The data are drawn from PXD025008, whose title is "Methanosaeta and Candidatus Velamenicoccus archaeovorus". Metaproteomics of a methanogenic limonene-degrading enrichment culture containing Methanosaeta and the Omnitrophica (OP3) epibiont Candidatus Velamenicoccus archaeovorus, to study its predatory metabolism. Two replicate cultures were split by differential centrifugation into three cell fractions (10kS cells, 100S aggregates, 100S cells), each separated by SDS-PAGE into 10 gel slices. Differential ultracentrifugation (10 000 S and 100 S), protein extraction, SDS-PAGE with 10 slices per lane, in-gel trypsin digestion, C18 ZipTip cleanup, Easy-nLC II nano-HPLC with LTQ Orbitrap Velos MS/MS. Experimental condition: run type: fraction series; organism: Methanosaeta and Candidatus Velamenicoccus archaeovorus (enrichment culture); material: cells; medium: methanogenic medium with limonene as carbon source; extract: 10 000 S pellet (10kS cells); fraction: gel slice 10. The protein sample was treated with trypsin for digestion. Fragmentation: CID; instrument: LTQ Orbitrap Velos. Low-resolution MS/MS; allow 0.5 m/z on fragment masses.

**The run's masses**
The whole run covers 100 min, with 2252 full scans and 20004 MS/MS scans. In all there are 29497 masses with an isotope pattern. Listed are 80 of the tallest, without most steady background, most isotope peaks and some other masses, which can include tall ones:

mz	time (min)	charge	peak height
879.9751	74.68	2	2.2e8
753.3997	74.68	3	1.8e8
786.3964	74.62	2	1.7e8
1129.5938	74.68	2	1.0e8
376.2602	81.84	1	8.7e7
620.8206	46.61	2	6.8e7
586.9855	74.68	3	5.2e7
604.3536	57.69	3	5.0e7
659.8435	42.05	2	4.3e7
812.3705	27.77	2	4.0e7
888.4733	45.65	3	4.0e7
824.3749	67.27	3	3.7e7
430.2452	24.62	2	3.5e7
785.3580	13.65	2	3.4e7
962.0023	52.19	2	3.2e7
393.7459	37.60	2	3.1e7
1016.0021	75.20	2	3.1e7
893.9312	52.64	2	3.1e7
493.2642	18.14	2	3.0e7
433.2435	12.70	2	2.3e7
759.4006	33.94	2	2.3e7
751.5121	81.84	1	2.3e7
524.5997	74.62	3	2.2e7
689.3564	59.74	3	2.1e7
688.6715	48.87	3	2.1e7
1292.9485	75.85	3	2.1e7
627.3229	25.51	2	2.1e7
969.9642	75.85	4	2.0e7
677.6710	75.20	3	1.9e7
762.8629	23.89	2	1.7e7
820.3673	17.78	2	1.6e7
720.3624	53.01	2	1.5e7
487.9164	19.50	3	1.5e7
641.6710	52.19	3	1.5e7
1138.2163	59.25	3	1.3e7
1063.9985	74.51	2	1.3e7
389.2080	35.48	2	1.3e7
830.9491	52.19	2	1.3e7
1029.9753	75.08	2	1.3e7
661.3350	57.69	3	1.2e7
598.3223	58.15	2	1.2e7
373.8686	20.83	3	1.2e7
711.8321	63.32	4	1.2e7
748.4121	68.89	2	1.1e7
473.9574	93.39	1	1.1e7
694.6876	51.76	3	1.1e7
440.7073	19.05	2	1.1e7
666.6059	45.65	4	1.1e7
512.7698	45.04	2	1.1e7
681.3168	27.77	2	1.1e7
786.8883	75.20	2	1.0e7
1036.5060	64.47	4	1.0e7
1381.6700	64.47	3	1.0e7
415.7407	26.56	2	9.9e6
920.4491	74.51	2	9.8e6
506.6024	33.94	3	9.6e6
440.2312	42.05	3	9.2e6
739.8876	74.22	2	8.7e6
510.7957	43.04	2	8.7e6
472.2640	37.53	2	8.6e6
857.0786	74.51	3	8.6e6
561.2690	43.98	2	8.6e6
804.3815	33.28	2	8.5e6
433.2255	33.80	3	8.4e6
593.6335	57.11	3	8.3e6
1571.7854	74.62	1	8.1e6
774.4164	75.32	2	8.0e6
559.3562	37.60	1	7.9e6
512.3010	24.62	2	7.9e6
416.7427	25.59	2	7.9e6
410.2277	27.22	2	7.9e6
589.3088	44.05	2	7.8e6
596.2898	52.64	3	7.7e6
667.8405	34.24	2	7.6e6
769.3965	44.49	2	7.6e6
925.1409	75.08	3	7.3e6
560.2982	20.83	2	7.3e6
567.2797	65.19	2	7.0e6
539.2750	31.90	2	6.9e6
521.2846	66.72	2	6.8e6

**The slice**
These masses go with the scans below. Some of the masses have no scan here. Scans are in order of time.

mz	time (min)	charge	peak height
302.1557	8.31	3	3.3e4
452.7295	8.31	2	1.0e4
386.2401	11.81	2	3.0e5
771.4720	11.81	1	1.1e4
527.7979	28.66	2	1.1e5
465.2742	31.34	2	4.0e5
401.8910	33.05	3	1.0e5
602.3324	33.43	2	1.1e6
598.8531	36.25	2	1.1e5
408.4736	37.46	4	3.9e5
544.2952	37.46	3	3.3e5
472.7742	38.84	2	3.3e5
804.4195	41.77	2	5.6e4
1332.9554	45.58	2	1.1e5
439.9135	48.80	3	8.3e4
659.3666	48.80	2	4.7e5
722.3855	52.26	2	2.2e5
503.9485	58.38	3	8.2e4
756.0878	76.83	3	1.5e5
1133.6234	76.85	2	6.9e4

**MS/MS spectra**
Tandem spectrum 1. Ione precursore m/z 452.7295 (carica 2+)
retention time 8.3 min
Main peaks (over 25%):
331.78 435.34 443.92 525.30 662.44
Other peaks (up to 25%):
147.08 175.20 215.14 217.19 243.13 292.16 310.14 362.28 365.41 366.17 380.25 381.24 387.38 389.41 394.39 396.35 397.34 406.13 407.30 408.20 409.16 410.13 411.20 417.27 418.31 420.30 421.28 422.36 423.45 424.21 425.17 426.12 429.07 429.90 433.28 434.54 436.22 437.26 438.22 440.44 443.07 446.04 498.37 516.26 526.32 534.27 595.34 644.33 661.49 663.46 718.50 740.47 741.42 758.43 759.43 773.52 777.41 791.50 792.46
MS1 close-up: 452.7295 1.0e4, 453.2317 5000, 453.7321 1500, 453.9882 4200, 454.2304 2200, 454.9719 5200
Annotated peaks:
- 147.08: y(1)
- 310.14: y(2)
- 525.30: y(5)
- 662.44: y(6)
- 331.78: y(6)^2+
- 791.50: y(7)
- 396.35: y(7)^2+
- 243.13: b(2)
- 380.25: b(3)
- 758.43: b(7)
- 644.33: y(6)-H2O
- 387.38: y(7)-H2O^2+
- 362.28: b(3)-H2O
- 740.47: b(7)-H2O
- 215.14: a(2)
- 443.92: parent-H2O^2+
- 381.24: b(3) M+1
- 526.32: y(5) M+1
- 663.46: y(6) M+1
- 741.42: b(7)-H2O M+1
- 759.43: b(7) M+1
- 792.46: y(7) M+1
Top hit: IEHAGSYK (confidence 99%)

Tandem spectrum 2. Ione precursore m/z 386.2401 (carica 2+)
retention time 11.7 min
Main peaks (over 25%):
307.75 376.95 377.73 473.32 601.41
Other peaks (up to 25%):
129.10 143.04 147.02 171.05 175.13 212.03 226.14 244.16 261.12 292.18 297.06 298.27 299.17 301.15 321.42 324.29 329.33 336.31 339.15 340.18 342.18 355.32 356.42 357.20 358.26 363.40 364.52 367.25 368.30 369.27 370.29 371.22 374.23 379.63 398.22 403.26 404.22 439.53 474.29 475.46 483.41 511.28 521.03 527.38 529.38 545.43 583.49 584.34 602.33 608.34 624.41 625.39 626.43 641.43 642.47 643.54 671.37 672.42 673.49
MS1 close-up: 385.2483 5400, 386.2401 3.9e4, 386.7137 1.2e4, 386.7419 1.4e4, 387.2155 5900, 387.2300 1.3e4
Annotated peaks:
- 147.02: y(1)
- 261.12: y(2)
- 374.23: y(3)
- 473.32: y(4)
- 601.41: y(5)
- 301.15: y(5)^2+
- 672.42: y(6)
- 171.05: b(2)
- 299.17: b(3)
- 398.22: b(4)
- 511.28: b(5)
- 625.39: b(6)
- 129.10: y(1)-H2O
- 584.34: y(5)-NH3
- 143.04: a(2)
- 376.95: parent-H2O^2+
- 474.29: y(4) M+1
- 602.33: y(5) M+1
- 626.43: b(6) M+1
- 673.49: y(6) M+1
Top hit: VAQVINK (confidence 99%)

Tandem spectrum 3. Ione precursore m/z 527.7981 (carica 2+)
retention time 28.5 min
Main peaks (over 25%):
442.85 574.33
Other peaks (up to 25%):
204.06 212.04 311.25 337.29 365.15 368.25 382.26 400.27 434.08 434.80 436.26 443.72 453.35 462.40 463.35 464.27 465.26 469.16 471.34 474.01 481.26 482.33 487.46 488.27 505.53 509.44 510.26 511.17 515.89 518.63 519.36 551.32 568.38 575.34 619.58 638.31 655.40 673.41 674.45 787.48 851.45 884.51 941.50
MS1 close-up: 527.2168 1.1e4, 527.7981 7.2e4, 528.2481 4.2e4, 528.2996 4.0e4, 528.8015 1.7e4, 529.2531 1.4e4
Annotated peaks:
- 400.27: y(4)
- 487.46: y(5)
- 574.33: y(6)
- 673.41: y(7)
- 787.48: y(8)
- 884.51: y(9)
- 442.85: y(9)^2+
- 941.50: y(10)
- 471.34: y(10)^2+
- 481.26: b(5)
- 851.45: b(9)
- 365.15: b(4)-NH3
- 464.27: b(5)-NH3
- 453.35: a(5)
- 518.63: parent-H2O^2+
- 465.26: b(5)-NH3 M+1
- 482.33: b(5) M+1
- 488.27: y(5) M+1
- 575.34: y(6) M+1
- 674.45: y(7) M+1
Top hit: LGPNVSSPVGK (confidence 99%)

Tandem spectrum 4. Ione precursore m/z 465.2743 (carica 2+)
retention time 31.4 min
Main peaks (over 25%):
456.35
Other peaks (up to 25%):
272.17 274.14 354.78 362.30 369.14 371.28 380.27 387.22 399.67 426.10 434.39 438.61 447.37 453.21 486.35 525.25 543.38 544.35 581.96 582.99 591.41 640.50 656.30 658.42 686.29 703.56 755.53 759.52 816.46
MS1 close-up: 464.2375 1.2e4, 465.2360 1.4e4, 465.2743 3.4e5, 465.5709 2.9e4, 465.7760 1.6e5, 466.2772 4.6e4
Annotated peaks:
- 543.38: y(5)
- 658.42: y(6)
- 759.52: y(7)
- 380.27: y(7)^2+
- 816.46: y(8)
- 640.50: y(6)-H2O
- 371.28: y(7)-H2O^2+
- 525.25: b(6)-H2O
- 387.22: b(4) or y(3)
- 456.35: parent-H2O^2+
- 544.35: y(5) M+1
Top hit: LGTDGVIVR (confidence 99%)

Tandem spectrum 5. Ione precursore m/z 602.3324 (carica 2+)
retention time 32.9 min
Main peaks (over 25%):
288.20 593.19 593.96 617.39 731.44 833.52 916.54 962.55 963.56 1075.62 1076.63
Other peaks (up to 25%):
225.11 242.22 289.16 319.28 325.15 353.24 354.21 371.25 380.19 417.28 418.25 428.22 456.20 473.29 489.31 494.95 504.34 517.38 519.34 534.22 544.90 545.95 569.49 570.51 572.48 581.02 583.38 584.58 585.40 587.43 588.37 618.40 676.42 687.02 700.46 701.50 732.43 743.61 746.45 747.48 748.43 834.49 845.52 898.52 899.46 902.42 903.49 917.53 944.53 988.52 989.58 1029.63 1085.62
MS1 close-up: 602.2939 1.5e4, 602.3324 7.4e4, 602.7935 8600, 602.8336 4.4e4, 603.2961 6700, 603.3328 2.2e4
Annotated peaks:
- 288.20: y(2)
- 417.28: y(3)
- 504.34: y(4)
- 617.39: y(5)
- 746.45: y(6)
- 833.52: y(7)
- 962.55: y(8)
- 1075.62: y(9)
- 242.22: b(2)
- 371.25: b(3)
- 587.43: b(5)
- 700.46: b(6)
- 916.54: b(8)
- 1029.63: b(9)
- 944.53: y(8)-H2O
- 225.11: b(2)-NH3
- 353.24: b(3)-H2O
- 569.49: b(5)-H2O
- 898.52: b(8)-H2O
- 593.19: parent-H2O^2+
- 588.37: b(5) M+1
- 618.40: y(5) M+1
- 701.50: b(6) M+1
- 747.48: y(6) M+1
- 834.49: y(7) M+1
- 917.53: b(8) M+1
- 963.56: y(8) M+1
- 1076.63: y(9) M+1
Top hit: KLESELSELR (confidence 99%)

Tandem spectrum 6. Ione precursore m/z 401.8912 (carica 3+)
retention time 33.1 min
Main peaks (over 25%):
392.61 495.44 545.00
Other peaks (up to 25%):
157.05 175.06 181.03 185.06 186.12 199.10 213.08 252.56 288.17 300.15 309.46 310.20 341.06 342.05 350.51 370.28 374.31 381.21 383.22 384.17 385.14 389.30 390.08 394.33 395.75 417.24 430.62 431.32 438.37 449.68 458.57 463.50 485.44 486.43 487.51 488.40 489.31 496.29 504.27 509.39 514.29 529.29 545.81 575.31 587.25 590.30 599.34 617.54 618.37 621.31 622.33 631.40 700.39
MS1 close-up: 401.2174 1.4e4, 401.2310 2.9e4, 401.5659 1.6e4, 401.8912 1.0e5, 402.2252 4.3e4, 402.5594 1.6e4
The same neutral mass as scan 5, at another charge and at about the same time. Shared peaks include scan 5's b(5), y(2) and y(4).
Annotated peaks:
- 288.17: y(2)
- 504.27: y(4)
- 309.46: y(5)^2+
- 587.25: b(5)
- 486.43: y(4)-H2O
- 487.51: y(4)-H2O M+1
Top hit: KLESELSELR (confidence 98%)

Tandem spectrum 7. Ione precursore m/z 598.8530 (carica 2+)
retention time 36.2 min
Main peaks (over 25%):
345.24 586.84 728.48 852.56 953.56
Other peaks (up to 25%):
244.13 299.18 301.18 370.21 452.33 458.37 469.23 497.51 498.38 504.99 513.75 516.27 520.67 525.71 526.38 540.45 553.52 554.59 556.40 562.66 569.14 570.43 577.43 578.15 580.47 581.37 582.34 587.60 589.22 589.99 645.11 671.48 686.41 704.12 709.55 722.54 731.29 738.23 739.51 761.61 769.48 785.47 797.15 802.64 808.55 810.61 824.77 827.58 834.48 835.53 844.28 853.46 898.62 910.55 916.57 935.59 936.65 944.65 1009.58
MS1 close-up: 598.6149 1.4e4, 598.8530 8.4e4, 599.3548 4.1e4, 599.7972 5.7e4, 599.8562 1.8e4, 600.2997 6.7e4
Annotated peaks:
- 244.13: y(2)
- 345.24: y(3)
- 458.37: y(4)
- 671.48: y(6)
- 728.48: y(7)
- 827.58: y(8)
- 898.62: y(9)
- 513.75: y(10)^2+
- 299.18: b(3)
- 370.21: b(4)
- 469.23: b(5)
- 526.38: b(6)
- 739.51: b(8)
- 852.56: b(9)
- 953.56: b(10)
- 540.45: y(5)-NH3
- 1009.58: y(10)-NH3
- 504.99: y(10)-H2O^2+
- 452.33: b(5)-NH3
- 834.48: b(9)-H2O
- 835.53: b(9)-NH3
- 935.59: b(10)-H2O
- 853.46: b(9) M+1
Top hit: GIQAVGNVITPK (confidence 99%)

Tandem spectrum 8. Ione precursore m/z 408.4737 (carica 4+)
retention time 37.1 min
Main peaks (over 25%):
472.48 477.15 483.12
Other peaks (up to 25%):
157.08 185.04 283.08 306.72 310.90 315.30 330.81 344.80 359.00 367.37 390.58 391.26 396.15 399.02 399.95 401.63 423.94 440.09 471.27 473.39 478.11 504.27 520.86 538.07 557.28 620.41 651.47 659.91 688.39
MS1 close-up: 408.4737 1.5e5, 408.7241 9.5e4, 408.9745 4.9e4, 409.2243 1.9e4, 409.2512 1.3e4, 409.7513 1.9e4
Annotated peaks:
- 620.41: y(5)
- 472.48: y(8)^2+
- 315.30: y(8)^3+
- 538.07: y(9)^2+
- 359.00: y(9)^3+
- 440.09: y(11)^3+
- 483.12: y(12)^3+
- 520.86: y(13)^3+
- 185.04: b(2)
- 557.28: b(5)
- 477.15: y(12)-H2O^3+
- 157.08: a(2)
Top hit: AIEDKMPLLSEKEK (confidence 99%)

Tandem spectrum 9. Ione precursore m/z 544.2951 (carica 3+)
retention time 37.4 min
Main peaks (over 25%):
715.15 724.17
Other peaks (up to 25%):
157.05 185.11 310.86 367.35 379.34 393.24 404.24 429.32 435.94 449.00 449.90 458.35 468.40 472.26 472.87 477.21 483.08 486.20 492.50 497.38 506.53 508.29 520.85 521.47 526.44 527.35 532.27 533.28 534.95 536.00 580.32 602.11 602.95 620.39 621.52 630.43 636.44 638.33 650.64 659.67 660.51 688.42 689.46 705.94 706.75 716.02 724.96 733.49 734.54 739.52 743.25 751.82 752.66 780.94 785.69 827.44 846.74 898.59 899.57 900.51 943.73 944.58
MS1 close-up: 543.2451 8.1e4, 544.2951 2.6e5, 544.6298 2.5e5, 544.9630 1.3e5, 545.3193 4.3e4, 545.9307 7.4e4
The same neutral mass as scan 8, in a different charge state and at about the same time. The peaks in common include that scan's y(5), y(8)^2+ and y(13)^3+.
Annotated peaks:
- 533.28: y(4)
- 620.39: y(5)
- 733.49: y(6)
- 367.35: y(6)^2+
- 943.73: y(8)
- 472.26: y(8)^2+
- 602.11: y(10)^2+
- 659.67: y(11)^2+
- 724.17: y(12)^2+
- 520.85: y(13)^3+
- 688.42: b(6)
- 393.24: b(7)^2+
- 898.59: b(8)
- 449.90: b(8)^2+
- 743.25: b(13)^2+
- 715.15: y(12)-H2O^2+
- 621.52: y(5) M+1
- 689.46: b(6) M+1
- 734.54: y(6) M+1
- 899.57: b(8) M+1
- 944.58: y(8) M+1
Top hit: AIEDKMPLLSEKEK (confidence 99%)

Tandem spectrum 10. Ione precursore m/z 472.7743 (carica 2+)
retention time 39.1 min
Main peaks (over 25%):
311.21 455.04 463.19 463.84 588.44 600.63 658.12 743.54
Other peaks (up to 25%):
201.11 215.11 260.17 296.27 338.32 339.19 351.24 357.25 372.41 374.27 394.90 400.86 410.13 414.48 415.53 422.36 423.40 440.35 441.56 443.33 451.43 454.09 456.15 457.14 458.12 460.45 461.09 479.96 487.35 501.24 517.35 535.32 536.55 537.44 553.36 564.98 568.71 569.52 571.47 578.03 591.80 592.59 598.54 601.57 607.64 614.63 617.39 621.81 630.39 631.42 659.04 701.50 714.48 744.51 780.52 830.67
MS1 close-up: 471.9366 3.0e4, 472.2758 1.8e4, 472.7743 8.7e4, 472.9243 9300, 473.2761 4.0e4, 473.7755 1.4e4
Annotated peaks:
- 260.17: y(2)
- 374.27: y(3)
- 487.35: y(4)
- 588.44: y(5)
- 701.50: y(6)
- 458.12: b(5)
- 339.19: b(4)-H2O
- 440.35: b(5)-H2O
- 553.36: b(6)-H2O
- 780.52: b(8)-H2O
- 463.84: parent-H2O^2+
Top hit: EGGITLNLK (confidence 98%)

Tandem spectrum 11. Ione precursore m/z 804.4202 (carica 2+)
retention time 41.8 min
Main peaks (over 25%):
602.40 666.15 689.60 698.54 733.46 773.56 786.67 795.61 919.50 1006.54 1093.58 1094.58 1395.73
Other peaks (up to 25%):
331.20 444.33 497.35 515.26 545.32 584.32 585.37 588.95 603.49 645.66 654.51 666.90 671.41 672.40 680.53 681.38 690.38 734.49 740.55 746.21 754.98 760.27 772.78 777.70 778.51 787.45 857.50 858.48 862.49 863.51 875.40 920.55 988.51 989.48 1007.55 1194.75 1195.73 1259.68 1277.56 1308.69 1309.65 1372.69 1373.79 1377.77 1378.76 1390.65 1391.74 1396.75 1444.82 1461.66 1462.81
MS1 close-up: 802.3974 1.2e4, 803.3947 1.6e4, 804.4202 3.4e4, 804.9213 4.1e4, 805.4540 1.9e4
Annotated peaks:
- 331.20: y(3)
- 444.33: y(4)
- 545.32: y(5)
- 602.40: y(6)
- 733.46: y(7)
- 862.49: y(8)
- 919.50: y(9)
- 1006.54: y(10)
- 1093.58: y(11)
- 1194.75: y(12)
- 1308.69: y(13)
- 1395.73: y(14)
- 698.54: y(14)^2+
- 754.98: y(15)^2+
- 515.26: b(5)
- 875.40: b(9)
- 1277.56: b(13)
- 1390.65: b(14)
- 1461.66: b(15)
- 588.95: y(12)-H2O^2+
- 1377.77: y(14)-H2O
- 1378.76: y(14)-NH3
- 497.35: b(5)-H2O
- 584.32: b(6)-H2O
- 671.41: b(7)-H2O
- 857.50: b(9)-H2O
- 858.48: b(9)-NH3
- 1259.68: b(13)-H2O
- 1372.69: b(14)-H2O
- 1444.82: b(15)-NH3
- 689.60: y(14)-H2O^2+ or b(7)
- 988.51: b(10)-H2O or y(10)-H2O
- 795.61: parent-H2O^2+
- 603.49: y(6) M+1
- 734.49: y(7) M+1
- 863.51: y(8) M+1
- 920.55: y(9) M+1
- 1007.55: y(10) M+1
- 1094.58: y(11) M+1
- 1195.73: y(12) M+1
- 1309.65: y(13) M+1
- 1391.74: b(14) M+1
- 1396.75: y(14) M+1
- 1462.81: b(15) M+1
Top hit: VISNTSSGEMGTLLAK (confidence 99%)

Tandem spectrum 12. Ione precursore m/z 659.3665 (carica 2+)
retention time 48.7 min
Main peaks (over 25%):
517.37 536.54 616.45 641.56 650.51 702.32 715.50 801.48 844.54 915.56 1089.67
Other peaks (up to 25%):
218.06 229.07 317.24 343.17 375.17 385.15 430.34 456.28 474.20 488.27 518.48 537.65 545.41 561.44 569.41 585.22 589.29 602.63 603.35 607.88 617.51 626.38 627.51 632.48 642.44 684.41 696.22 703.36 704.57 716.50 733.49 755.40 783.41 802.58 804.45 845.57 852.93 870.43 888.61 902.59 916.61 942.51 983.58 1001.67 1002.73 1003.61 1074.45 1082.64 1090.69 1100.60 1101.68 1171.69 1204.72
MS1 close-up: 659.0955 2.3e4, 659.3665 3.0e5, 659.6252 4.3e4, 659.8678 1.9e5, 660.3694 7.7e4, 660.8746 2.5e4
Annotated peaks:
- 218.06: y(2)
- 317.24: y(3)
- 430.34: y(4)
- 517.37: y(5)
- 616.45: y(6)
- 715.50: y(7)
- 844.54: y(8)
- 915.56: y(9)
- 1002.73: y(10)
- 1089.67: y(11)
- 545.41: y(11)^2+
- 1204.72: y(12)
- 229.07: b(2)
- 474.20: b(5)
- 603.35: b(6)
- 702.32: b(7)
- 801.48: b(8)
- 1001.67: b(10)
- 1100.60: b(11)
- 1171.69: b(12)
- 536.54: y(11)-H2O^2+
- 385.15: b(4)-H2O
- 456.28: b(5)-H2O
- 585.22: b(6)-H2O
- 684.41: b(7)-H2O
- 783.41: b(8)-H2O
- 870.43: b(9)-H2O
- 983.58: b(10)-H2O
- 1082.64: b(11)-H2O
- 375.17: a(4)
- 650.51: parent-H2O^2+
- 518.48: y(5) M+1
- 617.51: y(6) M+1
- 703.36: b(7) M+1
- 716.50: y(7) M+1
- 802.58: b(8) M+1
- 845.57: y(8) M+1
- 916.61: y(9) M+1
- 1003.61: y(10) M+1
- 1090.69: y(11) M+1
- 1101.68: b(11) M+1
Top hit: LDSSAEVVSLVAK (confidence 99%)

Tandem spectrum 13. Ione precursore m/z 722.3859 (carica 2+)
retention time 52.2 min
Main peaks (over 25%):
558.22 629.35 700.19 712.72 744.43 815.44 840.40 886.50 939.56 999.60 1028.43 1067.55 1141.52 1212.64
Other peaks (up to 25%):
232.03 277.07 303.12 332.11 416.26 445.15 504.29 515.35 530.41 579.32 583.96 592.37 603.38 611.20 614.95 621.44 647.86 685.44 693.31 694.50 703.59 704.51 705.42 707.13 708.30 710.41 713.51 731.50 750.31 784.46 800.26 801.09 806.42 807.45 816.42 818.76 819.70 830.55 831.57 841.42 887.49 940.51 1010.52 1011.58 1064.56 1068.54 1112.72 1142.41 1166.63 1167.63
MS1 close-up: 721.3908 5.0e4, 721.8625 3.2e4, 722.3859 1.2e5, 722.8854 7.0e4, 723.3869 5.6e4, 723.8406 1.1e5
Annotated peaks:
- 232.03: y(2)
- 303.12: y(3)
- 416.26: y(4)
- 515.35: y(5)
- 744.43: y(7)
- 815.44: y(8)
- 886.50: y(9)
- 999.60: y(10)
- 1112.72: y(11)
- 621.44: y(12)^2+
- 332.11: b(3)
- 445.15: b(4)
- 558.22: b(5)
- 1028.43: b(10)
- 1141.52: b(11)
- 1212.64: b(12)
- 647.86: y(13)-H2O^2+
- 1010.52: b(10)-H2O
- 530.41: a(5)
- 629.35: y(6) or b(6)
- 816.42: y(8) M+1
- 887.49: y(9) M+1
- 1142.41: b(11) M+1
Top hit: MAEILAADNVIAGR (confidence 99%)

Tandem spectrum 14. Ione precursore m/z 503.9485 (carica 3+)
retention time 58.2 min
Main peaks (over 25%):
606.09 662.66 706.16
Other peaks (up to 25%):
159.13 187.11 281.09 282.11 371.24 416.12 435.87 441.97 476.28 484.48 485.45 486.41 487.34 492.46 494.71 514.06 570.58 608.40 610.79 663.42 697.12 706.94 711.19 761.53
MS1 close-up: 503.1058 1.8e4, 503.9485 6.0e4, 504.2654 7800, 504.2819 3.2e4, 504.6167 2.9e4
Annotated peaks:
- 485.45: y(8)^2+
- 514.06: y(9)^2+
- 570.58: y(10)^2+
- 606.09: y(11)^2+
- 662.66: y(12)^2+
- 441.97: y(12)^3+
- 706.16: y(13)^2+
- 187.11: b(2)
- 697.12: y(13)-H2O^2+
- 282.11: b(3)-H2O
Top hit: VSLALGVFDKGFEK (confidence 99%)

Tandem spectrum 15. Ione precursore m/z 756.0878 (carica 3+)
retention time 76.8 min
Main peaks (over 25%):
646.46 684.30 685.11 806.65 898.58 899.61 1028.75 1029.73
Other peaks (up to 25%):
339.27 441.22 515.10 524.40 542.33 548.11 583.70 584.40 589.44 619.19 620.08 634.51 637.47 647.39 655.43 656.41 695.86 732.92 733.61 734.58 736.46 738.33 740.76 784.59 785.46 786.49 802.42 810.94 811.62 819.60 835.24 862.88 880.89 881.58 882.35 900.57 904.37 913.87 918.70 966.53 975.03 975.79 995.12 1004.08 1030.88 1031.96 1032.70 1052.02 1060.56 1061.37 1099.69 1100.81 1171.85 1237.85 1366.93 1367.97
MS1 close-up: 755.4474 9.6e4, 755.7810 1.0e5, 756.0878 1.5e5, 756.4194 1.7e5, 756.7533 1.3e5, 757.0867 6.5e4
Annotated peaks:
- 589.44: y(5)
- 646.46: y(6)
- 1367.97: y(13)
- 684.30: y(13)^2+
- 732.92: y(14)^2+
- 806.65: y(15)^2+
- 862.88: y(16)^2+
- 913.87: y(17)^2+
- 441.22: b(4)
- 542.33: b(5)
- 655.43: b(6)
- 802.42: b(7)
- 810.94: b(15)^2+
- 1004.08: b(19)^2+
- 1060.56: b(20)^2+
- 524.40: b(5)-H2O
- 637.47: b(6)-H2O
- 784.59: b(7)-H2O
- 881.58: b(8)-H2O
- 1099.69: b(10)-H2O
- 695.86: b(13)-H2O^2+
- 995.12: b(19)-H2O^2+
- 647.39: y(6) M+1
- 656.41: b(6) M+1
Top hit: IDVLTIFPSMFGSVLGESIIK (confidence 90%)

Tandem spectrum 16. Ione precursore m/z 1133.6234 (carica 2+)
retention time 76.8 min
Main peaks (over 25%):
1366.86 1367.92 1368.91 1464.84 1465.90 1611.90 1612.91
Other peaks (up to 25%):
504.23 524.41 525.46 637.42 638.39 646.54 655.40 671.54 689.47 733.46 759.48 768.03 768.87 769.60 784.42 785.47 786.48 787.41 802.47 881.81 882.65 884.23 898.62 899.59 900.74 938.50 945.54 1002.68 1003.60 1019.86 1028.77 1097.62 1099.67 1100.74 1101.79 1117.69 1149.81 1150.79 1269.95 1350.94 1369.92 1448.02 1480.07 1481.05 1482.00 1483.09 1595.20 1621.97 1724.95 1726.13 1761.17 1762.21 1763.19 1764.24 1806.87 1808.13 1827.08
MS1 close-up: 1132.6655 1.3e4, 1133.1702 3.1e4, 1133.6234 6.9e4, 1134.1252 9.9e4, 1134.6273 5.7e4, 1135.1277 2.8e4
Same neutral mass as scan 15, in a different charge state and at about the same time. Recurring here: that scan's b(6), b(7), y(6) and y(13).
Annotated peaks:
- 646.54: y(6)
- 759.48: y(7)
- 945.54: y(9)
- 1002.68: y(10)
- 1149.81: y(11)
- 1367.92: y(13)
- 1464.84: y(14)
- 1611.90: y(15)
- 1724.95: y(16)
- 1019.86: y(19)^2+
- 655.40: b(6)
- 802.47: b(7)
- 899.59: b(8)
- 1117.69: b(10)
- 1806.87: b(17)
- 1808.13: y(17)-H2O
- 524.41: b(5)-H2O
- 637.42: b(6)-H2O
- 784.42: b(7)-H2O
- 1099.67: b(10)-H2O
- 525.46: b(5)-H2O M+1
- 900.74: b(8) M+1
- 1003.60: y(10) M+1
- 1150.79: y(11) M+1
- 1368.91: y(13) M+1
- 1465.90: y(14) M+1
- 1612.91: y(15) M+1
- 1726.13: y(16) M+1
Top hit: IDVLTIFPSMFGSVLGESIIK (confidence 99%)

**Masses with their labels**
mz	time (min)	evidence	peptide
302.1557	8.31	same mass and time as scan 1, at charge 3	IEHAGSYK
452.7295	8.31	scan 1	IEHAGSYK
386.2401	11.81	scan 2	VAQVINK
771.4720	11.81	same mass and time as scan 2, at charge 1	VAQVINK
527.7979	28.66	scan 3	LGPNVSSPVGK
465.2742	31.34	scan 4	LGTDGVIVR
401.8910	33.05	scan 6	KLESELSELR
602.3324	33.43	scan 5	KLESELSELR
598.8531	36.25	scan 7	GIQAVGNVITPK
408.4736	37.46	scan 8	AIEDKMPLLSEKEK
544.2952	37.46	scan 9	AIEDKMPLLSEKEK
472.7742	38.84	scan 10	EGGITLNLK
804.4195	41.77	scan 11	VISNTSSGEMGTLLAK
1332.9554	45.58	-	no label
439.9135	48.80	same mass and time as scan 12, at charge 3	LDSSAEVVSLVAK
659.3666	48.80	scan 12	LDSSAEVVSLVAK
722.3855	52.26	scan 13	MAEILAADNVIAGR
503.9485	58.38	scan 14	VSLALGVFDKGFEK
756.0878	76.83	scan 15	IDVLTIFPSMFGSVLGESIIK
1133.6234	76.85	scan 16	IDVLTIFPSMFGSVLGESIIK